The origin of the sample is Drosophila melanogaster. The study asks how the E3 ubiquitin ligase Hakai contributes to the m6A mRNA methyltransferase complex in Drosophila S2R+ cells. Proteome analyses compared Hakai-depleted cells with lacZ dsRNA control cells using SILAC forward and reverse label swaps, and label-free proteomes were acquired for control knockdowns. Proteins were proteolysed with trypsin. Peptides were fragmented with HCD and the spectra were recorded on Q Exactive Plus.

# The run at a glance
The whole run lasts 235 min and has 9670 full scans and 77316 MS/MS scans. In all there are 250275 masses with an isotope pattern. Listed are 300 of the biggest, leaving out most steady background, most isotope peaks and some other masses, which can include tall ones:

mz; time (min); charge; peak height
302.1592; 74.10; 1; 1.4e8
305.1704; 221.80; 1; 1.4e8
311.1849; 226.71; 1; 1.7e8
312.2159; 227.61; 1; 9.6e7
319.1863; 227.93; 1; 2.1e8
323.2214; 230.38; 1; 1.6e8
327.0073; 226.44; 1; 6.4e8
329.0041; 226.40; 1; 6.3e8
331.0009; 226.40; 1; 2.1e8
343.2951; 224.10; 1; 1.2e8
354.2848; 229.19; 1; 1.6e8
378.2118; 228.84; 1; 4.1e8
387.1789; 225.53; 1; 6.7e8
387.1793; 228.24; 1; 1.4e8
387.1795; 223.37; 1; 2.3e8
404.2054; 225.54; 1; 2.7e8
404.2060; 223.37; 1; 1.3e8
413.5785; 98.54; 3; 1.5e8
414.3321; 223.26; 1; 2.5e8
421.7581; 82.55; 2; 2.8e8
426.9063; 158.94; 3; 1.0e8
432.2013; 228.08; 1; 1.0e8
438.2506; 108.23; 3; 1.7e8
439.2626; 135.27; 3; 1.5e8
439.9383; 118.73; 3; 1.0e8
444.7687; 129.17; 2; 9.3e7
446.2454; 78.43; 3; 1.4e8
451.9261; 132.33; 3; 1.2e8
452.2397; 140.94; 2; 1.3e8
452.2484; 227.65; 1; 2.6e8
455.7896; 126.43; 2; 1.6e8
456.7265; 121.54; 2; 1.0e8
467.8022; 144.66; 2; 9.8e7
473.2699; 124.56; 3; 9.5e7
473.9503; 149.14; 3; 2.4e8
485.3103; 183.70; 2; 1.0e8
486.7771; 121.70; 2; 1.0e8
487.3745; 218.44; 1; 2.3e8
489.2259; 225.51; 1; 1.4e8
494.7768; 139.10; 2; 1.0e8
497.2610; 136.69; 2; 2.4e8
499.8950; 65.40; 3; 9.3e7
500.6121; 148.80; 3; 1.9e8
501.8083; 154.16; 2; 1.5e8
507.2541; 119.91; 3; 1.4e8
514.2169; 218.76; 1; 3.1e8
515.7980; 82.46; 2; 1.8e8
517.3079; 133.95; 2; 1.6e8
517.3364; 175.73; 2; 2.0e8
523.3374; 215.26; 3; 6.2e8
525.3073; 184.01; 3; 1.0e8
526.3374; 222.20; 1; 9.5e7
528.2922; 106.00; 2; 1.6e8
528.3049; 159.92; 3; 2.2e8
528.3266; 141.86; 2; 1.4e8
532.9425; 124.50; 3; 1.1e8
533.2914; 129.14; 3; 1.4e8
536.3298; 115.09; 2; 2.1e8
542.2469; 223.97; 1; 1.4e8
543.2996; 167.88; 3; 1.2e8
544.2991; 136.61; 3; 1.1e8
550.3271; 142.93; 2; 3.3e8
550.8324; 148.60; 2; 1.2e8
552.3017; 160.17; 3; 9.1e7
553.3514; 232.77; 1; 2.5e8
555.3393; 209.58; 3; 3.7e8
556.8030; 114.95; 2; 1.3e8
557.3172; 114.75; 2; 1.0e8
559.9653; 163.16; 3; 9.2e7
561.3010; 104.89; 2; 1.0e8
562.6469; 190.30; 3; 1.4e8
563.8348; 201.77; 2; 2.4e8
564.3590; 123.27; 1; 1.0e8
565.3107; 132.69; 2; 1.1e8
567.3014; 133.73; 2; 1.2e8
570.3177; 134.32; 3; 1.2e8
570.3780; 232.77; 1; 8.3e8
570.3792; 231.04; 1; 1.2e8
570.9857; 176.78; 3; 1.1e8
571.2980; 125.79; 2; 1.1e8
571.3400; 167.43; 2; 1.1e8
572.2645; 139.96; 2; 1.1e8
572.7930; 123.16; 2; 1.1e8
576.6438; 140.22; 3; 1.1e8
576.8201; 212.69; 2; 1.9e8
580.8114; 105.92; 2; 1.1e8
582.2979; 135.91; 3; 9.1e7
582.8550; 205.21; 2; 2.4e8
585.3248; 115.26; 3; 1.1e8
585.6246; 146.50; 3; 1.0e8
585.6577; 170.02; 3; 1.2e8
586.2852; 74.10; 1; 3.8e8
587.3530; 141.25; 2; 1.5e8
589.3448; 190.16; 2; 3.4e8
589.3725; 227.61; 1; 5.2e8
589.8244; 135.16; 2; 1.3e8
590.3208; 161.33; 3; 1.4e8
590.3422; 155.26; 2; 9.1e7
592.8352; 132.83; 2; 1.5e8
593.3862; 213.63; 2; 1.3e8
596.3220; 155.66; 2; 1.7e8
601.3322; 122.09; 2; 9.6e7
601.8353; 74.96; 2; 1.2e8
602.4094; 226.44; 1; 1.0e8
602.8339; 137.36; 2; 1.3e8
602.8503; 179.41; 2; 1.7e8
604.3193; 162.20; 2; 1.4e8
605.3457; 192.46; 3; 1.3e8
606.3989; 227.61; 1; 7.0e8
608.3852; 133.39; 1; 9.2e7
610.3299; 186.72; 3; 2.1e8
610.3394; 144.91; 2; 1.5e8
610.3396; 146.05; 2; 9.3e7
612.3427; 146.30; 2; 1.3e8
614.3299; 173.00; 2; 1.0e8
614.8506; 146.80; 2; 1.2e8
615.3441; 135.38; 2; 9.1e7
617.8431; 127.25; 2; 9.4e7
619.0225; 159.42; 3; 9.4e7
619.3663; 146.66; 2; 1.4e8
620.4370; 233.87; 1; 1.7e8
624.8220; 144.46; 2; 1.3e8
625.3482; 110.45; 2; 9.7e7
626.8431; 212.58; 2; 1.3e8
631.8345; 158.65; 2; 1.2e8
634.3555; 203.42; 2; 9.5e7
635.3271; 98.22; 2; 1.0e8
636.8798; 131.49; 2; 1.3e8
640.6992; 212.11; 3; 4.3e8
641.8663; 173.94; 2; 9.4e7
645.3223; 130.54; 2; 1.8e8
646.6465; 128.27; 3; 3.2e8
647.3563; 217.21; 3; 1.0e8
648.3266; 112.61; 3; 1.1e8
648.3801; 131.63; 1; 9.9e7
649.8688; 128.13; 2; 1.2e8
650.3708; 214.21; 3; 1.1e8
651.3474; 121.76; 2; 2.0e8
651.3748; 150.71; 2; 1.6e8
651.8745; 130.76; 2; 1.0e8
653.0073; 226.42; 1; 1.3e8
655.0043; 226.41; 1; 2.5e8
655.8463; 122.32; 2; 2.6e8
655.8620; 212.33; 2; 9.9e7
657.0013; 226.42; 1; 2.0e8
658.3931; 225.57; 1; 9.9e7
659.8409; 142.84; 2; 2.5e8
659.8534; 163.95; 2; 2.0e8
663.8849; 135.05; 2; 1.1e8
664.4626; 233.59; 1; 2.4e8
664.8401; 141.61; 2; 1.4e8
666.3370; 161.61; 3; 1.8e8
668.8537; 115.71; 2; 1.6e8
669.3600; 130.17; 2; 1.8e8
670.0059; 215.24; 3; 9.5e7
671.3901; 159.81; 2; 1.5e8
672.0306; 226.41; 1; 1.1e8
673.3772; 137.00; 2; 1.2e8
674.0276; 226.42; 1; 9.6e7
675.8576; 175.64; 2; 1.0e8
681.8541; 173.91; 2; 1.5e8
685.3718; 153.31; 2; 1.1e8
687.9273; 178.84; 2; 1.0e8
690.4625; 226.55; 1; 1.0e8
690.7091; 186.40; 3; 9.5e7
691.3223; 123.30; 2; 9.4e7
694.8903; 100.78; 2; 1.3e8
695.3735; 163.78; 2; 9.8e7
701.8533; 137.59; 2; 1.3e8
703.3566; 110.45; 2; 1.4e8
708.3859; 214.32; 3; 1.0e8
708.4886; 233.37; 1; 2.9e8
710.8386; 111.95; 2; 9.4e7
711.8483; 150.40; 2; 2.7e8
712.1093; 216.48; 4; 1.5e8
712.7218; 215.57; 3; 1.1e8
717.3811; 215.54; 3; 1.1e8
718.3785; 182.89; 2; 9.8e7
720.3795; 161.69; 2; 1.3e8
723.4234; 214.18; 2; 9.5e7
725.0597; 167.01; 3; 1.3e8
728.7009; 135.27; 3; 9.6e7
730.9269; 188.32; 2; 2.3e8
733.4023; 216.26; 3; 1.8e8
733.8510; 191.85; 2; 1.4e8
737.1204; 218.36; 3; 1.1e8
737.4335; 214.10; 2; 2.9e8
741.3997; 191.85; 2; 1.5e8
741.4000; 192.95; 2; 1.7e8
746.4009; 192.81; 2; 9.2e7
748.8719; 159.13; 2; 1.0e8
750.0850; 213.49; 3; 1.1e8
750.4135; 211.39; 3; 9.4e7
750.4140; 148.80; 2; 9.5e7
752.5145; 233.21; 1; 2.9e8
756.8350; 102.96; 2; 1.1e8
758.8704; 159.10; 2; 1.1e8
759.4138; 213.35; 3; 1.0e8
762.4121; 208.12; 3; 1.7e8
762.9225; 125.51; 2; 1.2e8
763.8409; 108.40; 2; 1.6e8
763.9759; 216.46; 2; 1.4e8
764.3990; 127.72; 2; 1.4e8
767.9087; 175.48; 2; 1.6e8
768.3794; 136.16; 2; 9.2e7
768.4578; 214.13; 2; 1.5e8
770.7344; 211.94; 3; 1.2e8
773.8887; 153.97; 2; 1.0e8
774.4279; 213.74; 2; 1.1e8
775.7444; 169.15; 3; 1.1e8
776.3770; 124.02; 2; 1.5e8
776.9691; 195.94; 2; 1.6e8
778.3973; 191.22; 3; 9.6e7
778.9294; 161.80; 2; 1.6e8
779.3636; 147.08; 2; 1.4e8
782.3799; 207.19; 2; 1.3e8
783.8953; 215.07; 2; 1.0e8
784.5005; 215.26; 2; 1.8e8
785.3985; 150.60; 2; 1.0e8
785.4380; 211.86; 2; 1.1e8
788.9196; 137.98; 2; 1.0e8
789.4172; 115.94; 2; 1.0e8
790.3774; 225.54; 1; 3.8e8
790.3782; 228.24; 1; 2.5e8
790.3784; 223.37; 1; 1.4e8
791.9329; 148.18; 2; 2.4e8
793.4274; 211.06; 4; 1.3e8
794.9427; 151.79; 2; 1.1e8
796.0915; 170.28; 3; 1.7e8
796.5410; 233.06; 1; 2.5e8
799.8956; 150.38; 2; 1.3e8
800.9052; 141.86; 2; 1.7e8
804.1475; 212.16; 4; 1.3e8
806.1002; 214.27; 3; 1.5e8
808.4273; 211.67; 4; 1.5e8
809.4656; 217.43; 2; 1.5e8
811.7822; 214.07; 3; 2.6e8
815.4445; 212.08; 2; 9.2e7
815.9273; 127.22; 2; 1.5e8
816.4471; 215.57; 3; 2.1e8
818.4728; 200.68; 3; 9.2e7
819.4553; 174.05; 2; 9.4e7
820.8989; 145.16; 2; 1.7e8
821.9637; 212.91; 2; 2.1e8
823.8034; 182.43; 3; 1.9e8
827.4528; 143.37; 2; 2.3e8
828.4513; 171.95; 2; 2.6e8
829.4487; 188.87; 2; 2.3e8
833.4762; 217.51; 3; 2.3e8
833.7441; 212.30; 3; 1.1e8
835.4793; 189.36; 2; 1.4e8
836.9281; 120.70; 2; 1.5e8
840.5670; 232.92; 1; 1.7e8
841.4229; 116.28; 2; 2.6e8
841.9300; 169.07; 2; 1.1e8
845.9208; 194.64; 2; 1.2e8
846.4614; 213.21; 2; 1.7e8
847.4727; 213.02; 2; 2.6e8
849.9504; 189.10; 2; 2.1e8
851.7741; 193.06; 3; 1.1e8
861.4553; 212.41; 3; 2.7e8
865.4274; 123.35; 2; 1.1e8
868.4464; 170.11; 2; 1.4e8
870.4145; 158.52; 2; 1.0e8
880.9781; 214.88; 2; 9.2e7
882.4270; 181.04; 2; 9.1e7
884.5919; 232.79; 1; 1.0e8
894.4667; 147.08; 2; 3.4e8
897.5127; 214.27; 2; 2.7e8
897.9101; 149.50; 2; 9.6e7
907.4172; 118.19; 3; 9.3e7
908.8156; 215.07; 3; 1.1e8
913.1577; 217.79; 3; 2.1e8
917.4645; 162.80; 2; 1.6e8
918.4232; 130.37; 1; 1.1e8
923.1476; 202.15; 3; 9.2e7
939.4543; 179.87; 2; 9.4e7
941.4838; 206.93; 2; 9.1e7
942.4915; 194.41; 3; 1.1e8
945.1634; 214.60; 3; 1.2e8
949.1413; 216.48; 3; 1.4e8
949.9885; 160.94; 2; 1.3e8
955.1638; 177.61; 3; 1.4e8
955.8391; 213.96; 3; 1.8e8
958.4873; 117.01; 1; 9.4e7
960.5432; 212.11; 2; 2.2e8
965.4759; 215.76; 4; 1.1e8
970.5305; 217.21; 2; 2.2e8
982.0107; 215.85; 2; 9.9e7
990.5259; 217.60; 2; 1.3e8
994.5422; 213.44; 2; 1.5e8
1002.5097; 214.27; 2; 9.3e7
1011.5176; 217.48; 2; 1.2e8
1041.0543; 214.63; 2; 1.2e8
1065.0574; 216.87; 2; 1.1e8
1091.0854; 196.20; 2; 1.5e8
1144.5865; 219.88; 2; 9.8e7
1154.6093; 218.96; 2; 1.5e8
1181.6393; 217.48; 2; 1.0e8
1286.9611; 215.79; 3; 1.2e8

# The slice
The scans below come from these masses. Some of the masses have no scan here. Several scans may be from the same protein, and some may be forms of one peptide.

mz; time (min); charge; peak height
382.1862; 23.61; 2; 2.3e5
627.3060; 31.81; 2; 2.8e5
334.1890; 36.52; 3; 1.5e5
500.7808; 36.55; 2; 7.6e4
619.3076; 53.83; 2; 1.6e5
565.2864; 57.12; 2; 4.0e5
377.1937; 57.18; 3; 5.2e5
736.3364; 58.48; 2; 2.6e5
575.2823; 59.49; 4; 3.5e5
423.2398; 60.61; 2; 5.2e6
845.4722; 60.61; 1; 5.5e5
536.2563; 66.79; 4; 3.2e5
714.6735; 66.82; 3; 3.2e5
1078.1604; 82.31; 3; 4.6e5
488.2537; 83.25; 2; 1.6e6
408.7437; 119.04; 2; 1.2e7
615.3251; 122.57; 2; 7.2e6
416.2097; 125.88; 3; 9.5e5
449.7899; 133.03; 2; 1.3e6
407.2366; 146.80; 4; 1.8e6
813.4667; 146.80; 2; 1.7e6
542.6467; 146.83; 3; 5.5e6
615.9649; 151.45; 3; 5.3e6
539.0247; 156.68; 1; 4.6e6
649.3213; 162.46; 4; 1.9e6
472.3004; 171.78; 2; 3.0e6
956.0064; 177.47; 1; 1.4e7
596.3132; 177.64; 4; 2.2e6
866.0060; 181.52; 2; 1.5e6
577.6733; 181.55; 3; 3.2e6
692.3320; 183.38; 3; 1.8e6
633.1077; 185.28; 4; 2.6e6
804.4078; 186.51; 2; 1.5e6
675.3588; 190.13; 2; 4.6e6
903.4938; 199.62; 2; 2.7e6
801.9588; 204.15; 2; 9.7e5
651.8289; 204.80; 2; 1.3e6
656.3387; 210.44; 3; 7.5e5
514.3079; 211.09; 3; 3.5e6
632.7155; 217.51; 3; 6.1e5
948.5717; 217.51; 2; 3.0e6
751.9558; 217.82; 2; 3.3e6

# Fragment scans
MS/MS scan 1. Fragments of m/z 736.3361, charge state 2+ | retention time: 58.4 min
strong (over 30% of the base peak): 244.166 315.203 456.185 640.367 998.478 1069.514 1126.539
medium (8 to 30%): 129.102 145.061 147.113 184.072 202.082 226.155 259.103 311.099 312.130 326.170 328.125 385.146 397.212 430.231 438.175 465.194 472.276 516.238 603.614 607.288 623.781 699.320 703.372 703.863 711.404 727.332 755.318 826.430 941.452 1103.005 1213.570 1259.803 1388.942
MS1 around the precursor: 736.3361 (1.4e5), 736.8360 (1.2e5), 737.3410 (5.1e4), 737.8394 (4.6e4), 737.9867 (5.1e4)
Peak labels: 147.113 = y1 +K; 244.166 = y2 +P; 315.203 = y3 +A; 430.231 = y4 +D; 640.367 = y6 +PL; 711.404 = y7 +A; 826.430 = y8 +D; 941.452 = y9 +D; 998.478 = y10 +G; 1069.514 = y11 +A; 1126.539 = y12 +G; 1213.570 = y13 +S; 607.288 = y13^2; 145.061 = b2 +GS; 202.082 = b3 +G; 259.103 = b4 +G; 129.102 = y1-H2O; 226.155 = y2-H2O; 184.072 = b3-H2O; 328.125 = b5-H2O; 385.146 = b6-H2O; 456.185 = b7-H2O; 727.332 = parent-H2O^2; 326.170 = int. PLD
Call: GSGGSGAGDDAPLDAPK [0.99]

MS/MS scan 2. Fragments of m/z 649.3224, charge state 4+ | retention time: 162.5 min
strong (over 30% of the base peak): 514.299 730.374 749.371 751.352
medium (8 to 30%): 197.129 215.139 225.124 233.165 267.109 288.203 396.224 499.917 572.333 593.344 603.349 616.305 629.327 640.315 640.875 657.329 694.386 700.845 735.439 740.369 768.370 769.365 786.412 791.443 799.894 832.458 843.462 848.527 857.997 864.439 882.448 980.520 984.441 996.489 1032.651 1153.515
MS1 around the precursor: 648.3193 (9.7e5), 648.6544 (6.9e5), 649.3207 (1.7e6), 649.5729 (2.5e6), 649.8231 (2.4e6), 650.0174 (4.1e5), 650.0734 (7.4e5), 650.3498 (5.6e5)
Peak labels: 288.203 = y2 +LR; 514.299 = y4 +PE; 629.327 = y5 +D; 730.374 = y6 +T; 843.462 = y7 +I; 980.520 = y8 +H; 657.329 = y11^2 +GFE; 700.845 = y12^2 +S; 749.371 = y13^2 +P; 499.917 = y13^3; 799.894 = y14^2 +T; 769.365 = b6; 882.448 = b7 +I; 996.489 = b8 +N; 740.369 = y13-H2O^2; 225.124 = b2-H2O; 751.352 = b6-H2O; 864.439 = b7-H2O; 215.139 = a2; 267.109 = int. EH
Call: ELQHFNINTPSGFEHITDPELR [0.99]

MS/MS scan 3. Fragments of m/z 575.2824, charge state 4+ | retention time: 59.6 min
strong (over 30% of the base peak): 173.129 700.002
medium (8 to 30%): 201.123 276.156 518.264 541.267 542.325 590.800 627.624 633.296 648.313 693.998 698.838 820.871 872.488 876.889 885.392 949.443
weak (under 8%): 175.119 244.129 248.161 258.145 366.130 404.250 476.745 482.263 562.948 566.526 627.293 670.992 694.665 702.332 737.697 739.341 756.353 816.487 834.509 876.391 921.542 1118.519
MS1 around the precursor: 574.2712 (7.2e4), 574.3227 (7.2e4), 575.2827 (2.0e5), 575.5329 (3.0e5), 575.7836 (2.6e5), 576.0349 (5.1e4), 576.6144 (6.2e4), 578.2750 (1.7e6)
Peak labels: 175.119 = y1 +R; 476.745 = y7^2; 541.267 = y8^2 +E; 590.800 = y9^2 +V; 648.313 = y10^2 +D; 698.838 = y11^2 +T; 756.353 = y12^2 +D; 820.871 = y13^2 +E; 885.392 = y14^2 +E; 949.443 = y15^2 +K; 633.296 = y15^3; 670.992 = y16^3 +L; 700.002 = y17^3 +S; 737.697 = y18^3 +I; 201.123 = b2 +SI; 1118.519 = b10; 876.391 = y14-H2O^2; 876.889 = y14-NH3^2; 173.129 = a2; 258.145 = int. KE
Call: SISLKEEDTDVEQHQNNRR [0.99]

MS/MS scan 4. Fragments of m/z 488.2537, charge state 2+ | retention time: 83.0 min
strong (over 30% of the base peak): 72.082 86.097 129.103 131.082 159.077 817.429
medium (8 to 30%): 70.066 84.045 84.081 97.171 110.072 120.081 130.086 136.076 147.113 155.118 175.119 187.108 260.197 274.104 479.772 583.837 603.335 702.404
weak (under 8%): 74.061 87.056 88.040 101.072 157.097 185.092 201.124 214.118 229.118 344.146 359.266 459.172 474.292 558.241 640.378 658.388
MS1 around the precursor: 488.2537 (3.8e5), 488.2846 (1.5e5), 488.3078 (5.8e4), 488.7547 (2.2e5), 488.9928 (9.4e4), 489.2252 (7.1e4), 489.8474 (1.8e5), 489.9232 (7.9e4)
Peak labels: 147.113 = y1 +K; 260.197 = y2 +I; 359.266 = y3 +V; 474.292 = y4 +D; 603.335 = y5 +E; 702.404 = y6 +V; 817.429 = y7 +D; 159.077 = b2 +SA; 274.104 = b3 +D; 129.103 = y1-H2O; 130.086 = y1-NH3; 131.082 = a2; 201.124 = int. VE-CO; 229.118 = int. VE; 344.146 = int. DVE; 459.172 = int. DVED; 72.082 = Imm-V; 84.045 = Imm-E-H2O; 84.081 = Imm-K-NH3; 86.097 = Imm-L/I; 88.040 = Imm-D
Call: SADVEDVIK [0.99]

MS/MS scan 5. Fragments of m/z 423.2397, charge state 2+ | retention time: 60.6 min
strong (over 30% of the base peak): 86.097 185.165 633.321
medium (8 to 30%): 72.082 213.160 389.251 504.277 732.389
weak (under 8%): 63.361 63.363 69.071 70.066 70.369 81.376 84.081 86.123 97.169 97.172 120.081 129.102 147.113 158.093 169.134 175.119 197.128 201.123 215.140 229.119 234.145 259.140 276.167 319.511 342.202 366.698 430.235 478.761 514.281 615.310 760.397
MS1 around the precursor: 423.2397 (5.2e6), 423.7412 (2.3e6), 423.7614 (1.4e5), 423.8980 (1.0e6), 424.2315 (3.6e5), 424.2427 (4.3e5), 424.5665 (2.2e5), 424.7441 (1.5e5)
Peak labels: 175.119 = y1 +R; 276.167 = y2 +T; 389.251 = y3 +L; 504.277 = y4 +D; 633.321 = y5 +E; 732.389 = y6 +V; 366.698 = y6^2; 213.160 = b2 +IV; 342.202 = b3 +E; 158.093 = y1-NH3; 259.140 = y2-NH3; 615.310 = y5-H2O; 185.165 = a2; 197.128 = int. LT-H2O; 201.123 = int. VE-CO; 215.140 = int. LT; 229.119 = int. VE; 72.082 = Imm-V; 86.097 = Imm-L/I
Call: IVEDLTR [0.99]

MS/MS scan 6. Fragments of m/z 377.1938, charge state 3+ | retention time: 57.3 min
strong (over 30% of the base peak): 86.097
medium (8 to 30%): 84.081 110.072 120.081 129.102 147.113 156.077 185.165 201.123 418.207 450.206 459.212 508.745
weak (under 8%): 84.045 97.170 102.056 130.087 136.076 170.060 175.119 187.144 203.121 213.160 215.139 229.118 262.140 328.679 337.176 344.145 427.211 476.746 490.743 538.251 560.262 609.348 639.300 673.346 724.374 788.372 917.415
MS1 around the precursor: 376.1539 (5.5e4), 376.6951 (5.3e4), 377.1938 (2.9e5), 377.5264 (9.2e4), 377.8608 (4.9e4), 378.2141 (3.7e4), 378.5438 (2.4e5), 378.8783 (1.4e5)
Compared with scan 5, this peptide measures about 284.09 Da heavier. The peaks in common include scan 5's b2. Moved by the same mass: scan 5's y1 to 459.212 (y3 here), y2 to 560.262 (y4 here), y3 to 673.346 (y5 here), y4 to 788.372 (y6 here), y5 to 917.415 (y7 here).
Peak labels: 156.077 = y1 +H; 459.212 = y3 +RM[Oxidation]; 560.262 = y4 +T; 673.346 = y5 +L; 337.176 = y5^2; 788.372 = y6 +D; 917.415 = y7 +E; 508.745 = y8^2 +V; 213.160 = b2 +IV; 609.348 = y5-CH4SO; 724.374 = y6-CH4SO; 450.206 = y7-H2O^2; 476.746 = y8-CH4SO^2; 185.165 = a2; 187.144 = int. LT-CO; 201.123 = int. VE-CO; 215.139 = int. LT; 229.118 = int. VE; 344.145 = int. VED; 84.045 = Imm-E-H2O; 86.097 = Imm-L/I; 102.056 = Imm-E; 110.072 = Imm-H
Call: IVEDLTRM[Oxidation]H [0.99]

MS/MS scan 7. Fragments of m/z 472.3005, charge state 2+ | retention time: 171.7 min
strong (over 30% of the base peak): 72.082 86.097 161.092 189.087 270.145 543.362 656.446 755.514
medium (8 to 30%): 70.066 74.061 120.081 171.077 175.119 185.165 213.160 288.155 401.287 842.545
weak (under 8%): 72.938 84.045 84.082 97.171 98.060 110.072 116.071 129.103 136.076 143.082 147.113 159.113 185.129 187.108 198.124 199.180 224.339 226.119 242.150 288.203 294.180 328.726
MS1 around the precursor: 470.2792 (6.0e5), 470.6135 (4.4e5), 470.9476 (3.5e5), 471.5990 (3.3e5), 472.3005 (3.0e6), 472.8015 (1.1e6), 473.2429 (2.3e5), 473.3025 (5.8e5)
Peak labels: 175.119 = y1 +R; 288.203 = y2 +L; 401.287 = y3 +L; 543.362 = y5 +AA; 656.446 = y6 +L; 328.726 = y6^2; 755.514 = y7 +V; 842.545 = y8 +S; 189.087 = b2 +TS; 288.155 = b3 +V; 171.077 = b2-H2O; 270.145 = b3-H2O; 74.061 = a1; 161.092 = a2; 143.082 = int. AA; 159.113 = int. SV-CO; 185.129 = int. LA; 185.165 = int. VL-CO; 187.108 = int. SV; 213.160 = int. VL; 72.082 = Imm-V; 86.097 = Imm-L/I
Call: TSVLAALLR [0.99]

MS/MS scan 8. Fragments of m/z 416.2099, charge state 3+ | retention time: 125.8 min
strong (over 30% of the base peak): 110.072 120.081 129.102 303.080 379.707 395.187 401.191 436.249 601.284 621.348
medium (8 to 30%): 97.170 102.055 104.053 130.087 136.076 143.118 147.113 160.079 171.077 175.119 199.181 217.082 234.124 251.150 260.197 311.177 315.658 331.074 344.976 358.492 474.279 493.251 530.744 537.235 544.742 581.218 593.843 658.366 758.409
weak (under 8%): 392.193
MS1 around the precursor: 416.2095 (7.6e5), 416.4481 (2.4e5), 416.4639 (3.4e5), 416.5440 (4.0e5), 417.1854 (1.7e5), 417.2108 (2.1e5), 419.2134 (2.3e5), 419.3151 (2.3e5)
Peak labels: 147.113 = y1 +K; 474.279 = y4 +GNR; 621.348 = y5 +F; 311.177 = y5^2; 758.409 = y6 +H; 379.707 = y6^2; 436.249 = y7^2 +L; 129.102 = y1-H2O; 130.087 = y1-NH3; 251.150 = int. LH; 110.072 = Imm-H; 120.081 = Imm-F
Call: C[Nethylmaleimide]FLHFGNRK [0.99]

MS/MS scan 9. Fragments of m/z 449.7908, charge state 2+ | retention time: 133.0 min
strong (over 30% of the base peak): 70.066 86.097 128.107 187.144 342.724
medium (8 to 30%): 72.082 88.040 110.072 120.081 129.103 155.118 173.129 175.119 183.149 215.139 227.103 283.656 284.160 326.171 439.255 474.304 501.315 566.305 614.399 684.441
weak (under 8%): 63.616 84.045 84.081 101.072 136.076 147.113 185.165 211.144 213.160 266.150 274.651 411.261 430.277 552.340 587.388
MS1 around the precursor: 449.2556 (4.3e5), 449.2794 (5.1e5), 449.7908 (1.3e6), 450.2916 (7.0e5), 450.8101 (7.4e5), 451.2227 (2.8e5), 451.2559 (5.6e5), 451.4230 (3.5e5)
Peak labels: 175.119 = y1 +R; 474.304 = y4 +SVL; 587.388 = y5 +L; 684.441 = y6 +P; 342.724 = y6^2; 215.139 = b2 +TL; 187.144 = a2; 183.149 = int. LP-CO; 185.165 = int. VL-CO; 211.144 = int. LP; 213.160 = int. VL; 411.261 = int. LPLS; 70.066 = Imm-P; 72.082 = Imm-V; 86.097 = Imm-L/I
Call: TLPLSVLR [0.95]

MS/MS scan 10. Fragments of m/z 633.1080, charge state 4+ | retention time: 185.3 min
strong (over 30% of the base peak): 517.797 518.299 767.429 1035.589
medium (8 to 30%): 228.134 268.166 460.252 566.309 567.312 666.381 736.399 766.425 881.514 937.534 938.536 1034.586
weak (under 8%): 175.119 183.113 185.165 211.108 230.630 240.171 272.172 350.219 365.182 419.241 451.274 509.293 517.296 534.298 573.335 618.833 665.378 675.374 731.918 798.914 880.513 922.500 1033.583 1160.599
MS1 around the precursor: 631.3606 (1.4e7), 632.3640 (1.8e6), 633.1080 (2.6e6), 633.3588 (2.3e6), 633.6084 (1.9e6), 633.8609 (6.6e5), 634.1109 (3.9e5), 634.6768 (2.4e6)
Peak labels: 175.119 = y1 +R; 460.252 = y4 +PST; 230.630 = y4^2; 573.335 = y5 +L; 736.399 = y6 +Y; 922.500 = y8 +SV; 618.833 = y11^2 +ADK; 675.374 = y12^2 +L; 731.918 = y13^2 +L; 767.429 = y14^2 +A; 350.219 = b3 +VLH; 534.298 = b9^2; 1035.589 = b18^2; 185.165 = a2; 518.299 = int. FKEL
Call: VLHEFKELALLADKSVYLPSTR [0.90]

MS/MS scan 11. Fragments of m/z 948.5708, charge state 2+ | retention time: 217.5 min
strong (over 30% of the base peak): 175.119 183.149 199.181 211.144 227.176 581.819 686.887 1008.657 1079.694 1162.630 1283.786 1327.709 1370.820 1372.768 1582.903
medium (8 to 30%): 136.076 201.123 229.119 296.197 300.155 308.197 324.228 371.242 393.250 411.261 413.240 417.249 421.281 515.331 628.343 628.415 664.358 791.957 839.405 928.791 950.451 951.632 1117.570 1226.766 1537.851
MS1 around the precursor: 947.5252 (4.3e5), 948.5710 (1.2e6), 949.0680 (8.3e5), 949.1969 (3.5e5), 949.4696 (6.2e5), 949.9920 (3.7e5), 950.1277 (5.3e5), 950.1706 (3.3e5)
Peak labels: 175.119 = y1 +R; 515.331 = y5; 628.415 = y6 +L; 951.632 = y9 +PLL; 1008.657 = y10 +G; 1079.694 = y11 +A; 1226.766 = y12 +F; 1283.786 = y13 +G; 1370.820 = y14 +S; 227.176 = b2 +LI; 413.240 = b4 +AD; 199.181 = a2; 300.155 = int. IAD; 324.228 = int. PLL
Call: LIADLSGFAGPLLLGGLLR [0.99]

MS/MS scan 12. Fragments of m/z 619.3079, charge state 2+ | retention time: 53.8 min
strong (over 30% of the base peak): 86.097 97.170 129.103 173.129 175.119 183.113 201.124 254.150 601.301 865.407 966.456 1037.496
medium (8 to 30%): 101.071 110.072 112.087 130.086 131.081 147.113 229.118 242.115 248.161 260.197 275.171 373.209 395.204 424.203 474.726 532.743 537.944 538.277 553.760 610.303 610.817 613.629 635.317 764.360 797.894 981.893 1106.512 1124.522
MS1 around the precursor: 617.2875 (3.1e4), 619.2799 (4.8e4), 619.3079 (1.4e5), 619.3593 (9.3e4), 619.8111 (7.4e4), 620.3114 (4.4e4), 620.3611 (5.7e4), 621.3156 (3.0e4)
Peak labels: 147.113 = y1 +K; 275.171 = y3 +GA; 635.317 = y6 +TMQ; 764.360 = y7 +E; 865.407 = y8 +T; 966.456 = y9 +T; 1037.496 = y10 +A; 1124.522 = y11 +S; 201.124 = b2 +LS; 373.209 = b4 +AT; 129.103 = y1-H2O; 130.086 = y1-NH3; 424.203 = y8-H2O^2; 474.726 = y9-H2O^2; 1106.512 = y11-H2O; 553.760 = y11-H2O^2; 183.113 = b2-H2O; 254.150 = b3-H2O; 173.129 = a2; 610.303 = parent-H2O^2; 86.097 = Imm-L/I; 101.071 = Imm-Q
Call: LSATTETMQGAK [0.99]

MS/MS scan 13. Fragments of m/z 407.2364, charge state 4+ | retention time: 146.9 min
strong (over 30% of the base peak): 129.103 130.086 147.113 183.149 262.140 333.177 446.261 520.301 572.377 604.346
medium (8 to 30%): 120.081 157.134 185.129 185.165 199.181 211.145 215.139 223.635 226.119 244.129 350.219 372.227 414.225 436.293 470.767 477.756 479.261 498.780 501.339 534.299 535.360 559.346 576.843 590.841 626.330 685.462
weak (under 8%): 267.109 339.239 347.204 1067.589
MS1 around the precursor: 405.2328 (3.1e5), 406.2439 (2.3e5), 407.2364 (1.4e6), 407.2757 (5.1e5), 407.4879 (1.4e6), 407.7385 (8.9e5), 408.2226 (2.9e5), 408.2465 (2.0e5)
Against scan 10, the neutral mass is about 903.49 Da lighter. The peaks in common include that scan's b3 and b9^2. Shifted by that mass, divided by the ion's charge: that scan's y12^2 to 223.635 (y4^2 here).
Peak labels: 147.113 = y1 +K; 262.140 = y2 +D; 333.177 = y3 +A; 446.261 = y4 +L; 223.635 = y4^2; 559.346 = y5 +L; 350.219 = b3 +VLH; 479.261 = b4 +E; 626.330 = b5 +F; 498.780 = b8^2 +KEL; 1067.589 = b9 +A; 534.299 = b9^2; 590.841 = b10^2 +L; 129.103 = y1-H2O; 130.086 = y1-NH3; 244.129 = y2-H2O; 185.165 = a2; 157.134 = int. LA-CO; 185.129 = int. LA; 267.109 = int. HE; 120.081 = Imm-F
Call: VLHEFKELALLADK [0.99]
Apparently also in the isolation window: KLPPVLAIQLK (3+), giving 339.239 = b3; 436.293 = b4; 501.339 = y4; 535.360 = b5; 572.377 = y5; 685.462 = y6

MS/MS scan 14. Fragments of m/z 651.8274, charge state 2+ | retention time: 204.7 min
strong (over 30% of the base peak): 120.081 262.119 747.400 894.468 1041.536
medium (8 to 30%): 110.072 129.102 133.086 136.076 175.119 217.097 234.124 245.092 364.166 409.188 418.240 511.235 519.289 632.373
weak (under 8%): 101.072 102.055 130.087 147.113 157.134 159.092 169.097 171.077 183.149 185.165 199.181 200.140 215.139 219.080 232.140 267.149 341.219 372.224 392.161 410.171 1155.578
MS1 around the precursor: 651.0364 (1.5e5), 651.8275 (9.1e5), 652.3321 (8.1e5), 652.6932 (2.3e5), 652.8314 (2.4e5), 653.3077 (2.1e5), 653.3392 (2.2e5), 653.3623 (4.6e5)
Peak labels: 175.119 = y1 +R; 232.140 = y2 +G; 418.240 = y4 +SV; 519.289 = y5 +T; 632.373 = y6 +I; 747.400 = y7 +D; 894.468 = y8 +F; 1041.536 = y9 +F; 1155.578 = y10 +N; 262.119 = b2 +FN; 409.188 = b3 +F; 245.092 = b2-NH3; 392.161 = b3-NH3; 234.124 = a2; 215.139 = int. IT; 410.171 = int. FFD; 120.081 = Imm-F
Call: FNFFDITSVGR [0.99]

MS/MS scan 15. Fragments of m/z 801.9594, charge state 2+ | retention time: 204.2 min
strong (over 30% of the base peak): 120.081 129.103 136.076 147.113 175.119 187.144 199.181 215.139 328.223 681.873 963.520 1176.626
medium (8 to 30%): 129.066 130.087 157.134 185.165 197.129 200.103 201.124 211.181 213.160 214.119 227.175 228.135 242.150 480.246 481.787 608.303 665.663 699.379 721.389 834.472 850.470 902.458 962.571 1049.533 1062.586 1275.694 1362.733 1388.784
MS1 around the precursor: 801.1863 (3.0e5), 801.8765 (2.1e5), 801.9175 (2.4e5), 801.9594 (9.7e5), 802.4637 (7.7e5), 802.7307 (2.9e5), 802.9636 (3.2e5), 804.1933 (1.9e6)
Peak labels: 147.113 = y1 +K; 480.246 = y4 +FGE; 608.303 = y5 +Q; 721.389 = y6 +I; 834.472 = y7 +L; 963.520 = y8 +E; 1062.586 = y9 +V; 1176.626 = y10 +N; 1275.694 = y11 +V; 1388.784 = y12 +L; 215.139 = b2 +TI; 328.223 = b3 +L; 129.103 = y1-H2O; 130.087 = y1-NH3; 197.129 = b2-H2O; 187.144 = a2; 185.165 = int. LV-CO; 199.181 = int. IL-CO; 213.160 = int. LV; 214.119 = int. VN; 227.175 = int. IL; 242.150 = int. IQ; 120.081 = Imm-F
Call: TILVNVELIQFGEK [0.99]

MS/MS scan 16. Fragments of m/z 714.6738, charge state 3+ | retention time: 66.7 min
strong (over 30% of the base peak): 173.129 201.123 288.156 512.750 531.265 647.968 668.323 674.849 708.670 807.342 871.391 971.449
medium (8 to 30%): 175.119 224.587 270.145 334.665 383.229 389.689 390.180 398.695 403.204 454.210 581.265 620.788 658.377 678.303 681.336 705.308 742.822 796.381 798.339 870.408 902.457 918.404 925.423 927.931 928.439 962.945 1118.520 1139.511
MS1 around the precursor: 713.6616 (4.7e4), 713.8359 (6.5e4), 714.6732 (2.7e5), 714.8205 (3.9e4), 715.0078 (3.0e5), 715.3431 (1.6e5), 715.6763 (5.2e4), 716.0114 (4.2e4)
Against scan 3, this peptide measures about 156.10 Da lighter. The peaks in common include scan 3's b2, b10 and y1. Shifted by that mass, divided by the ion's charge: scan 3's y7^2 to 398.695 (y6^2 here), y9^2 to 512.750 (y8^2 here), y11^2 to 620.788 (y10^2 here), y12^2 to 678.303 (y11^2 here), y13^2 to 742.822 (y12^2 here).
Peak labels: 175.119 = y1 +R; 403.204 = y3 +NN; 531.265 = y4 +Q; 668.323 = y5 +H; 334.665 = y5^2; 796.381 = y6 +Q; 398.695 = y6^2; 925.423 = y7 +E; 512.750 = y8^2 +V; 1139.511 = y9 +D; 620.788 = y10^2 +T; 678.303 = y11^2 +D; 742.822 = y12^2 +E; 807.342 = y13^2 +E; 871.391 = y14^2 +K; 927.931 = y15^2 +L; 971.449 = y16^2 +S; 647.968 = y16^3; 201.123 = b2 +SI; 288.156 = b3 +S; 658.377 = b6 +LKE; 1118.520 = b10; 870.408 = b15^2; 390.180 = y6-NH3^2; 454.210 = y7-H2O^2; 798.339 = y13-H2O^2; 962.945 = y16-NH3^2; 270.145 = b3-H2O; 383.229 = b4-H2O; 173.129 = a2; 708.670 = parent-H2O^3; 928.439 = y15^2 13C
Call: SISLKEEDTDVEQHQNNR [0.99]

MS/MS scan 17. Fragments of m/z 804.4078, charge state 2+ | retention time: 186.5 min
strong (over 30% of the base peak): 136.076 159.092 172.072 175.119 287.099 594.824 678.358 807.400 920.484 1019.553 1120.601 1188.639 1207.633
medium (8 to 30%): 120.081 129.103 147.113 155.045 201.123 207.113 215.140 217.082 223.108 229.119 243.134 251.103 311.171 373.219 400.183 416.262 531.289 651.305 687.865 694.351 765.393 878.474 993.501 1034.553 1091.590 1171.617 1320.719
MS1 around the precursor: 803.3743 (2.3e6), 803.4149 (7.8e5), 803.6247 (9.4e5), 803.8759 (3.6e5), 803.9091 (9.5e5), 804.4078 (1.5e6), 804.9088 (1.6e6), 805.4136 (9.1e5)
Peak labels: none
Call: none found

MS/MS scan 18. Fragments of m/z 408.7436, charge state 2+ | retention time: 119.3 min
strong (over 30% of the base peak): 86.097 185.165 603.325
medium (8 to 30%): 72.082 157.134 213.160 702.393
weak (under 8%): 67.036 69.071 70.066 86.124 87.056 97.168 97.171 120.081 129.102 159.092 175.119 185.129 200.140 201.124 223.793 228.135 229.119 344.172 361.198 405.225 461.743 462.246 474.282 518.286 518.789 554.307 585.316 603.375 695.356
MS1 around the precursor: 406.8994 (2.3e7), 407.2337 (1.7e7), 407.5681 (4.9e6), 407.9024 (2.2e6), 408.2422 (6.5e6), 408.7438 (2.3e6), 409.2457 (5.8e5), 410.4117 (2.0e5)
Peak labels: none
Call: unassigned

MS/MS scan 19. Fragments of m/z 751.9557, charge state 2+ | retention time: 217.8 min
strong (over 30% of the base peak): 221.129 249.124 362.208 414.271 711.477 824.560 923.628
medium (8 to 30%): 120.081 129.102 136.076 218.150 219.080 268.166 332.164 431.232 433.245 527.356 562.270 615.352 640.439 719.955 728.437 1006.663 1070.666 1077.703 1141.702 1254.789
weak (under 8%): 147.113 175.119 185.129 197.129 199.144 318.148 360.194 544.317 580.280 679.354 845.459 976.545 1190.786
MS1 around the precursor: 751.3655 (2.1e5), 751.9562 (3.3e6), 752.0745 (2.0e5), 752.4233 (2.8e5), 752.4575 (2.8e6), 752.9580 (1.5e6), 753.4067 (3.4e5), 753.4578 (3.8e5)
Peak labels: 147.113 = y1 +K; 218.150 = y2 +A; 414.271 = y4 +PV; 527.356 = y5 +L; 640.439 = y6 +L; 711.477 = y7 +A; 824.560 = y8 +L; 923.628 = y9 +V; 1070.666 = y10 +M[Oxidation]; 1141.702 = y11 +A; 1254.789 = y12 +L; 249.124 = b2 +TF; 362.208 = b3 +L; 433.245 = b4 +A; 580.280 = b5 +M[Oxidation]; 679.354 = b6 +V; 129.102 = y1-H2O; 1006.663 = y10-CH4SO; 1077.703 = y11-CH4SO; 1190.786 = y12-CH4SO; 562.270 = b5-H2O; 615.352 = b6-CH4SO; 728.437 = b7-CH4SO; 845.459 = b8-H2O; 221.129 = a2; 719.955 = parent-CH4SO^2; 185.129 = int. LA; 197.129 = int. PV; 219.080 = int. AM[Oxidation]; 268.166 = int. PVA; 318.148 = int. AM[Oxidation]V; 332.164 = int. LAM[Oxidation]; 360.194 = int. M[Oxidation]VL; 431.232 = int. LAM[Oxidation]V; 120.081 = Imm-F
Call: TFLAM[Oxidation]VLALLPVAK [0.99]

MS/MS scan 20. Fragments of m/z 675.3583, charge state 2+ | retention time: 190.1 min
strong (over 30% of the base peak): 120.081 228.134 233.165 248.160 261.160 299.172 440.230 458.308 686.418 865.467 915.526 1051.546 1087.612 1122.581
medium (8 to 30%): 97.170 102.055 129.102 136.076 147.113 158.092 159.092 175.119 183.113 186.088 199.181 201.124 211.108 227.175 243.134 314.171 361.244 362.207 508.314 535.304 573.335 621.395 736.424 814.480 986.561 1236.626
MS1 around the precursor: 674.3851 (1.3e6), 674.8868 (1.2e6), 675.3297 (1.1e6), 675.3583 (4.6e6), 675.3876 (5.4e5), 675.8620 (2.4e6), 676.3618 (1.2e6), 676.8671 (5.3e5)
Peak labels: 147.113 = y1 +K; 248.160 = y2 +T; 361.244 = y3 +I; 508.314 = y4 +F; 621.395 = y5 +I; 736.424 = y6 +D; 865.467 = y7 +E; 1051.546 = y8 +W; 1122.581 = y9 +A; 1236.626 = y10 +N; 228.134 = b2 +IN; 299.172 = b3 +A; 129.102 = y1-H2O; 211.108 = b2-NH3; 158.092 = int. NA-CO; 186.088 = int. NA; 102.055 = Imm-E; 120.081 = Imm-F; 159.092 = Imm-W
Call: INAWEDIFITK [0.99]
Apparently also in the isolation window: LFTATQLDGLLR (2+), giving 175.119 = y1; 261.160 = b2; 362.207 = b3; 458.308 = y4; 573.335 = y5; 686.418 = y6; 814.480 = y7; 915.526 = y8; 986.561 = y9; 1087.612 = y10

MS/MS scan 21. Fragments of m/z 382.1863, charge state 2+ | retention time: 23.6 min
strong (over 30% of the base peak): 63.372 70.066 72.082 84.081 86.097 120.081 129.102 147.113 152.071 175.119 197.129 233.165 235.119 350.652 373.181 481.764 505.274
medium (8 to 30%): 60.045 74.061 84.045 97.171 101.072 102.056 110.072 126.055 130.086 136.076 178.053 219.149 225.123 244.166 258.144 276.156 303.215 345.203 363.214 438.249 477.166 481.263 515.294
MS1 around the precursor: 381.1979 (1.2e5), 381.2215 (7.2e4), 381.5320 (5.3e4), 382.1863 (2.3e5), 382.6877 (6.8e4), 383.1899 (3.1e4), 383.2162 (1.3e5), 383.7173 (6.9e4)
Peak labels: none
Call: unknown

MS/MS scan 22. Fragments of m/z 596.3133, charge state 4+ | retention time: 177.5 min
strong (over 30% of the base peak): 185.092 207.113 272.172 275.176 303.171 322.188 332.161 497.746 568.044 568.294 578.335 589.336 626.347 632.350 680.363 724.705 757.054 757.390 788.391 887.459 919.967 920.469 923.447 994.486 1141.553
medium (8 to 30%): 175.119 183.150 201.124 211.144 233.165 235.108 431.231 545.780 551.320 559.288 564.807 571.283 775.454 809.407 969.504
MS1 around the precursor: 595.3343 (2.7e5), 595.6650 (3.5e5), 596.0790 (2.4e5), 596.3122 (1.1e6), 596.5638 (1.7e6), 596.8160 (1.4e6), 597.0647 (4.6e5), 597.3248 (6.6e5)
Peak labels: 551.320 = y4; 680.363 = y5 +E; 809.407 = y6 +E; 923.447 = y7 +N; 994.486 = y8 +A; 497.746 = y8^2; 1141.553 = y9 +F; 571.283 = y9^2; 919.967 = y17^2; 969.504 = y18^2 +V; 724.705 = y20^3 +SF; 757.054 = y21^3 +P; 568.044 = y21^4; 211.144 = b2 +IP; 564.807 = b12^2; 183.150 = a2; 332.161 = int. PSF; 431.231 = int. PSFV; 559.288 = int. PSFVGA; 568.294 = y21^4 13C; 757.390 = y21^3 13C; 920.469 = y17^2 13C
Call: IPSFVGADKAAALFANEEEFKK [0.99]

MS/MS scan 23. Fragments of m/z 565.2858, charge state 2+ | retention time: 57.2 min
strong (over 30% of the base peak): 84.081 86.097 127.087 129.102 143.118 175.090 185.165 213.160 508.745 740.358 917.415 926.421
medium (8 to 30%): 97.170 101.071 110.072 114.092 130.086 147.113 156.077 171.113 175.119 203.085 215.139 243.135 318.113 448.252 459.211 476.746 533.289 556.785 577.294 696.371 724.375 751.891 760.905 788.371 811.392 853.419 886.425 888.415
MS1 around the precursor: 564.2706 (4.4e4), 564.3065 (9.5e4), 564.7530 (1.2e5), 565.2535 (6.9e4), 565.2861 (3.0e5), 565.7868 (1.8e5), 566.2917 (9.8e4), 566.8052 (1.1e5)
Same neutral mass as scan 6, in a different charge state and at about the same time. Recurring here: that scan's b2, y1, y3, y6, y7 and y8^2.
Peak labels: 156.077 = y1 +H; 459.211 = y3 +RM[Oxidation]; 788.371 = y6 +DLT; 917.415 = y7 +E; 508.745 = y8^2 +V; 213.160 = b2 +IV; 724.375 = y6-CH4SO; 853.419 = y7-CH4SO; 476.746 = y8-CH4SO^2; 185.165 = a2; 533.289 = parent-CH4SO^2; 86.097 = Imm-L/I; 110.072 = Imm-H
Call: IVEDLTRM[Oxidation]H [0.99]
Apparently also in the isolation window: AMDAYETATR (2+), giving 175.119 = y1; 203.085 = b2; 318.113 = b3; 448.252 = y4; 577.294 = y5; 740.358 = y6; 811.392 = y7; 926.421 = y8

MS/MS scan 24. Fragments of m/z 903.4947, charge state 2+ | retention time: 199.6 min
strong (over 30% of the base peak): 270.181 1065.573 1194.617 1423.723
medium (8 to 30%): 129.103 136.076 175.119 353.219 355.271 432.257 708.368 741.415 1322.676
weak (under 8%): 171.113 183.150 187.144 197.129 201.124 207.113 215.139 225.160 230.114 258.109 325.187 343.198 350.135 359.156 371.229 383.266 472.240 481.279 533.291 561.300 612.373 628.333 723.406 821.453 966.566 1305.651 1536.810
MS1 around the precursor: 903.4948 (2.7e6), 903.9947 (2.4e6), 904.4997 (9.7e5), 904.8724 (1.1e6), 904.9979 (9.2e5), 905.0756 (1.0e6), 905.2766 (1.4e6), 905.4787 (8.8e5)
Peak labels: 175.119 = y1 +R; 432.257 = y4 +GTV; 561.300 = y5 +E; 708.368 = y6 +F; 821.453 = y7 +L; 1065.573 = y9 +PF; 533.291 = y9^2; 1194.617 = y10 +E; 1322.676 = y11 +Q; 1423.723 = y12 +T; 1536.810 = y13 +I; 171.113 = b2 +IG; 270.181 = b3 +V; 383.266 = b4 +I; 612.373 = b6 +TQ; 741.415 = b7 +E; 1305.651 = y11-NH3; 723.406 = b7-H2O; 355.271 = a4; 187.144 = int. IT-CO; 197.129 = int. IT-H2O; 201.124 = int. TV; 215.139 = int. IT; 230.114 = int. TQ; 258.109 = int. QE; 325.187 = int. ITQ-H2O; 343.198 = int. ITQ; 359.156 = int. TQE; 371.229 = int. GVIT; 472.240 = int. ITQE
Call: IGVITQEPFLFEGTVR [0.99]

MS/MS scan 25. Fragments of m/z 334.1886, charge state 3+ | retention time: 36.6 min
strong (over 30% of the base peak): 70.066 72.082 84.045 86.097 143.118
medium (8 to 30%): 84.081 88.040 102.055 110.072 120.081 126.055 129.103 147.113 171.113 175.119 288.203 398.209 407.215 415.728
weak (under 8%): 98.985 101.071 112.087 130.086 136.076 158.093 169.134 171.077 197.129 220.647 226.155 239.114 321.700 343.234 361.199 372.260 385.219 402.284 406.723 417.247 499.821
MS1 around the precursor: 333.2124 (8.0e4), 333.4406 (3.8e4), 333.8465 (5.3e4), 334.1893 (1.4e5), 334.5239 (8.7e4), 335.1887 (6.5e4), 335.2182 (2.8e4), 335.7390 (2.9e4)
Peak labels: 175.119 = y1 +R; 288.203 = y2 +L; 417.247 = y3 +E; 415.728 = y6^2 +RQE; 171.113 = b2 +GL; 158.093 = y1-NH3; 406.723 = y6-H2O^2; 407.215 = y6-NH3^2; 143.118 = a2; 84.045 = Imm-E-H2O; 86.097 = Imm-L/I; 101.071 = Imm-Q; 102.055 = Imm-E; 112.087 = Imm-R-NH3
Call: GLRQEELR [0.98]

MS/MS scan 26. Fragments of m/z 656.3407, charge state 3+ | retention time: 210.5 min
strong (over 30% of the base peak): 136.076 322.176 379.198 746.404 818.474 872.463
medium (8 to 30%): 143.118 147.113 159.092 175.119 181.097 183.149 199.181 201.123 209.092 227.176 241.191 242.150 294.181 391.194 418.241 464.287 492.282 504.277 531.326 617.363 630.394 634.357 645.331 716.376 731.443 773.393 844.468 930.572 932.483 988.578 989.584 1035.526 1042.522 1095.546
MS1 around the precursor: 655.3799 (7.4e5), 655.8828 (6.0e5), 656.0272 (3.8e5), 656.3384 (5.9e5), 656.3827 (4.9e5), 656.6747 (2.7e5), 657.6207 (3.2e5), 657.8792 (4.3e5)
Peak labels: 175.119 = y1 +R; 391.194 = y3 +SE; 504.277 = y4 +L; 617.363 = y5 +L; 746.404 = y6 +E; 932.483 = y7 +W; 1095.546 = y8 +Y; 716.376 = b6; 773.393 = b7 +G; 872.463 = b8 +V; 1035.526 = b9 +Y; 844.468 = a8; 136.076 = Imm-Y; 159.092 = Imm-W
Call: RLSFPN[Deamidated]GVYWELLSER [0.95]

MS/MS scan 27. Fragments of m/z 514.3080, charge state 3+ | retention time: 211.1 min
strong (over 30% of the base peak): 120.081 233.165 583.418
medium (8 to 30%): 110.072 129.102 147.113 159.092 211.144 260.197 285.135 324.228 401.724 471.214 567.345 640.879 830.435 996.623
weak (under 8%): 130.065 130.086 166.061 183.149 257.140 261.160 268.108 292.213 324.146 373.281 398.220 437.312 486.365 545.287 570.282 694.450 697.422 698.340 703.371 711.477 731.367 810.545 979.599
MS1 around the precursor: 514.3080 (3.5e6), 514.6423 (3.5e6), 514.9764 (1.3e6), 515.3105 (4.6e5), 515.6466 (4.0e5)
Peak labels: 147.113 = y1 +K; 260.197 = y2 +L; 373.281 = y3 +I; 486.365 = y4 +L; 583.418 = y5 +P; 292.213 = y5^2; 711.477 = y6 +Q; 810.545 = y7 +V; 996.623 = y8 +W; 567.345 = y9^2 +H; 640.879 = y10^2 +F; 697.422 = y11^2 +L; 261.160 = b2 +FL; 545.287 = b4 +FH; 731.367 = b5 +W; 830.435 = b6 +V; 129.102 = y1-H2O; 130.086 = y1-NH3; 694.450 = y6-NH3; 979.599 = y8-NH3; 233.165 = a2; 703.371 = a5; 183.149 = int. PL-CO; 211.144 = int. PL; 257.140 = int. FH-CO; 285.135 = int. FH; 324.146 = int. HW; 324.228 = int. PLI; 398.220 = int. LFH; 437.312 = int. PLIL; 471.214 = int. FHW; 570.282 = int. FHWV; 110.072 = Imm-H; 120.081 = Imm-F; 159.092 = Imm-W
Call: FLFHWVQPLILK [0.99]

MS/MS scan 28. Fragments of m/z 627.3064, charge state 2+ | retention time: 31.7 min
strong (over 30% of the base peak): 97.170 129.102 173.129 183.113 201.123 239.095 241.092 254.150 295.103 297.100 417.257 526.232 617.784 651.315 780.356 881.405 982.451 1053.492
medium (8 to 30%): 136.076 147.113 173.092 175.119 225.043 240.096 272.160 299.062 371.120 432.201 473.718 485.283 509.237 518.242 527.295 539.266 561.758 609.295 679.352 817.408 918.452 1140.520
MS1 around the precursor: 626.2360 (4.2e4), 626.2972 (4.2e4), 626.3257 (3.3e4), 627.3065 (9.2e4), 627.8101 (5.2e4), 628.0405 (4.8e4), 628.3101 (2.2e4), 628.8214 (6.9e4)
Relative to scan 12, this peptide measures about 16.00 Da heavier. The peaks in common include that scan's b2 and y1. Shifted by that mass: scan 12's y6 to 651.315, y7 to 780.356, y8 to 881.405, y9 to 982.451, y10 to 1053.492.
Peak labels: 147.113 = y1 +K; 651.315 = y6; 780.356 = y7 +E; 881.405 = y8 +T; 982.451 = y9 +T; 1053.492 = y10 +A; 1140.520 = y11 +S; 201.123 = b2 +LS; 272.160 = b3 +A; 129.102 = y1-H2O; 817.408 = y8-CH4SO; 432.201 = y8-H2O^2; 918.452 = y9-CH4SO; 518.242 = y10-H2O^2; 561.758 = y11-H2O^2; 183.113 = b2-H2O; 254.150 = b3-H2O; 173.129 = a2; 173.092 = int. AT
Call: LSATTETM[Oxidation]QGAK [0.99]

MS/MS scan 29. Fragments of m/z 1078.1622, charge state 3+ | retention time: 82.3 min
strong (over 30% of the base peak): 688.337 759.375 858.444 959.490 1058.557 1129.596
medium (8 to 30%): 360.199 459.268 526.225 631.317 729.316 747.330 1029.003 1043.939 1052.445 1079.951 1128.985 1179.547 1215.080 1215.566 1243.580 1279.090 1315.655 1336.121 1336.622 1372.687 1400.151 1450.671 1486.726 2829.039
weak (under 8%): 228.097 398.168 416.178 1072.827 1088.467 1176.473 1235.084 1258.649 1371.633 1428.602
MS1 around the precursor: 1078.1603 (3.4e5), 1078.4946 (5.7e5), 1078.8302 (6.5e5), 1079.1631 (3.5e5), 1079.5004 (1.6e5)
Peak labels: 360.199 = y4; 459.268 = y5 +V; 631.317 = y7 +GD; 688.337 = y8 +G; 759.375 = y9 +A; 858.444 = y10 +V; 959.490 = y11 +T; 1058.557 = y12 +V; 1129.596 = y13 +A; 1258.649 = y14 +E; 1315.655 = y15 +G; 1372.687 = y16 +G; 1486.726 = y17 +N; 1029.003 = y23^2; 1179.547 = y26^2 +GED; 1215.080 = y27^2 +A; 1243.580 = y28^2 +G; 1279.090 = y29^2 +A; 1336.121 = y30^2 +N; 1371.633 = y31^2 +A; 1400.151 = y32^2 +G; 1450.671 = y33^2 +T; 747.330 = b9; 1176.473 = b14; 1052.445 = b24^2; 228.097 = b3-H2O; 416.178 = b5-H2O; 729.316 = b9-H2O; 1043.939 = b24-NH3^2; 1128.985 = b26-NH3^2; 1336.622 = y30^2 13C
Call: SASSTGANAGAGEDGKADAQNGGEAVTVAGGDVGGAR [0.99]

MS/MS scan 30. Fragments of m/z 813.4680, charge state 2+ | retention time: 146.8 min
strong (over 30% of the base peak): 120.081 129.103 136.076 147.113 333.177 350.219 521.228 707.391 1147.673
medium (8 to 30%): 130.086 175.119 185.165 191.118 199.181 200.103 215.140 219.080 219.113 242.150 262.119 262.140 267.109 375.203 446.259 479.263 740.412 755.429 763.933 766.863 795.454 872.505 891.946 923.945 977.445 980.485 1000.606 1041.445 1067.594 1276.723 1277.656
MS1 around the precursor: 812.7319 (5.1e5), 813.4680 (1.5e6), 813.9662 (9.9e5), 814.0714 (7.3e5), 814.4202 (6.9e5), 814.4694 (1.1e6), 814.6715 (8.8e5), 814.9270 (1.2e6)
Same neutral mass as scan 13, at another charge and at about the same time. Recurring here: that scan's b3, b4, b9, y1, y2, y3 and y4.
Peak labels: 147.113 = y1 +K; 262.140 = y2 +D; 333.177 = y3 +A; 446.259 = y4 +L; 872.505 = y8; 1000.606 = y9 +K; 1147.673 = y10 +F; 1276.723 = y11 +E; 707.391 = y12^2 +H; 763.933 = y13^2 +L; 350.219 = b3 +VLH; 479.263 = b4 +E; 1067.594 = b9; 740.412 = b13^2; 129.103 = y1-H2O; 130.086 = y1-NH3; 185.165 = a2; 267.109 = int. HE; 120.081 = Imm-F
Call: VLHEFKELALLADK [0.99]

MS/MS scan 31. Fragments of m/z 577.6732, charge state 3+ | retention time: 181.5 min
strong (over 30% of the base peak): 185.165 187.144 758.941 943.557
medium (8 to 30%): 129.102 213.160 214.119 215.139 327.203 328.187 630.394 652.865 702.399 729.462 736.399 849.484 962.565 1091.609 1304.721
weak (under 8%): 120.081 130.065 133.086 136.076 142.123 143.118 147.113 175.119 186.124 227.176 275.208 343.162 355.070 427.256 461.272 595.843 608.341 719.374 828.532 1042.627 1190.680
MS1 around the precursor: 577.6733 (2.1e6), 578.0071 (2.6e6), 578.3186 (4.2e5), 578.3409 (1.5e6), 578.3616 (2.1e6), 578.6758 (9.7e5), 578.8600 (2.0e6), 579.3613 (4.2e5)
Relative to scan 15, this peptide measures about 128.09 Da heavier. The peaks in common include scan 15's b2 and y1. Shifted by that mass: that scan's y4 to 608.341 (y5 here), y5 to 736.399 (y6 here), y6 to 849.484 (y7 here), y7 to 962.565 (y8 here), y8 to 1091.609 (y9 here).
Peak labels: 147.113 = y1 +K; 275.208 = y2 +K; 461.272 = y4 +GE; 608.341 = y5 +F; 736.399 = y6 +Q; 849.484 = y7 +I; 962.565 = y8 +L; 1091.609 = y9 +E; 1190.680 = y10 +V; 595.843 = y10^2; 1304.721 = y11 +N; 652.865 = y11^2; 702.399 = y12^2 +V; 758.941 = y13^2 +L; 215.139 = b2 +TI; 129.102 = y1-H2O; 719.374 = y6-NH3; 187.144 = a2; 185.165 = int. LV-CO; 186.124 = int. VN-CO; 213.160 = int. LV; 214.119 = int. VN; 227.176 = int. IL; 327.203 = int. LVN; 343.162 = int. NVE; 120.081 = Imm-F
Call: TILVNVELIQFGEKK [0.99]

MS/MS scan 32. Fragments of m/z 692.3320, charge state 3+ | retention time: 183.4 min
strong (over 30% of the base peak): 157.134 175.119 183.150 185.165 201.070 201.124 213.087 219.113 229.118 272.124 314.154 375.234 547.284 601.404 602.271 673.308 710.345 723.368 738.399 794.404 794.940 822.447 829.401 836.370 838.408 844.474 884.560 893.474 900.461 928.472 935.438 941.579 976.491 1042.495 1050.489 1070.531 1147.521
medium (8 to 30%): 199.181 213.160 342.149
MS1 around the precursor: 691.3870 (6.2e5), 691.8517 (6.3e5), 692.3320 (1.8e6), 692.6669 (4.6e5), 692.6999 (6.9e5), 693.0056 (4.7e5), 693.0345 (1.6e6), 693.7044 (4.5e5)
Peak labels: 175.119 = y1 +R; 602.271 = y4 +AC[Nethylmaleimide]Q; 673.308 = y5 +A; 836.370 = y6 +Y; 935.438 = y7 +V; 1147.521 = y9 +PD; 829.401 = b8; 928.472 = b9 +V
Call: GFGHIGIM[Oxidation]VPDVYAAC[Nethylmaleimide]QR [0.90]

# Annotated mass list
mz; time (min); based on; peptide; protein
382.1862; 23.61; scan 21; unknown; -
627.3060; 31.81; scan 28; LSATTETM[Oxidation]QGAK; LD42916p (Q9VLP5)
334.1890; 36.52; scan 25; GLRQEELR; LD42916p (Q9VLP5)
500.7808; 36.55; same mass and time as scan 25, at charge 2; GLRQEELR; LD42916p (Q9VLP5)
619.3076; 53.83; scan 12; LSATTETMQGAK; LD42916p (Q9VLP5)
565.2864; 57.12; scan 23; IVEDLTRM[Oxidation]H; pic
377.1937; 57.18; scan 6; IVEDLTRM[Oxidation]H; pic
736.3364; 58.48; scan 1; GSGGSGAGDDAPLDAPK; LD42916p (Q9VLP5)
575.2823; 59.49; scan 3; SISLKEEDTDVEQHQNNRR; lost
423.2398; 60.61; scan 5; IVEDLTR; pic
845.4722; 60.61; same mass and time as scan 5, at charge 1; IVEDLTR; pic
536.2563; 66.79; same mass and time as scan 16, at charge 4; SISLKEEDTDVEQHQNNR; lost
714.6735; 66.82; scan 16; SISLKEEDTDVEQHQNNR; lost
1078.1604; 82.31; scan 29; SASSTGANAGAGEDGKADAQNGGEAVTVAGGDVGGAR; lost
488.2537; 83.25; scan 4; SADVEDVIK; pic
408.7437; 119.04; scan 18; unknown; -
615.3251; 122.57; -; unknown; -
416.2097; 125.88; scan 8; C[Nethylmaleimide]FLHFGNRK; lost
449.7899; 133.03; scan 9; TLPLSVLR; LD42916p (Q9VLP5)
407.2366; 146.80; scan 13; VLHEFKELALLADK; lost
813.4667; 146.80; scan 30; VLHEFKELALLADK; lost
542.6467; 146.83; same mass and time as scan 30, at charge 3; VLHEFKELALLADK; lost
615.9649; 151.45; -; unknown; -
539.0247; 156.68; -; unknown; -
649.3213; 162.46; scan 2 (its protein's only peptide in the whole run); ELQHFNINTPSGFEHITDPELR; stwl (rests on one peptide)
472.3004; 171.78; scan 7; TSVLAALLR; LD42916p (Q9VLP5)
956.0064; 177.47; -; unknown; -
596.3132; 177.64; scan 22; IPSFVGADKAAALFANEEEFKK; lost
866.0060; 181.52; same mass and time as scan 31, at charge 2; TILVNVELIQFGEKK; lost
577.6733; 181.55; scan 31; TILVNVELIQFGEKK; lost
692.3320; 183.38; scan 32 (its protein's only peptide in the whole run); GFGHIGIM[Oxidation]VPDVYAAC[Nethylmaleimide]QR; Glo1 (rests on one peptide)
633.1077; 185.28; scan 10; VLHEFKELALLADKSVYLPSTR; lost
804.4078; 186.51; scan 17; unknown; -
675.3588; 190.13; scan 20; INAWEDIFITK; LD42916p (Q9VLP5)
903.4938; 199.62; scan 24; IGVITQEPFLFEGTVR; LD42916p (Q9VLP5)
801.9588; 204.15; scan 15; TILVNVELIQFGEK; lost
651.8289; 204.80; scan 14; FNFFDITSVGR; LD42916p (Q9VLP5)
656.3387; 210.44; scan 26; RLSFPN[Deamidated]GVYWELLSER; lost
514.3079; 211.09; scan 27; FLFHWVQPLILK; LD42916p (Q9VLP5)
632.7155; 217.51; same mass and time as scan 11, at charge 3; LIADLSGFAGPLLLGGLLR; LD42916p (Q9VLP5)
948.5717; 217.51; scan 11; LIADLSGFAGPLLLGGLLR; LD42916p (Q9VLP5)
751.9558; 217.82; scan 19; TFLAM[Oxidation]VLALLPVAK; LD42916p (Q9VLP5)

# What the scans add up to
- Scans 1, 7, 9, 11, 12, 14, 19, 20, 24, 25, 27 and 28: 11 peptides of LD42916p (Dmel\CG7806, Q9VLP5). These scans cover residues 78-91, 236-247, 305-323, 468-479, 483-493, 496-503, 601-617, 1008-1018, 1281-1289, 1307-1314 and 1317-1332 of its 1487 residues.
- Scans 3, 8, 10, 13, 15, 16, 22, 26, 29, 30 and 31: 10 peptides of LD30155p (lost, Q9VN21). These scans cover residues 61-82, 93-114, 241-256, 277-295, 422-430 and 485-536 of its 545 residues.
- Scans 4, 5, 6 and 23: 3 peptides of DNA damage-binding protein 1 (pic, Q9XYZ5). These scans cover residues 1123-1140 of its 1140 residues.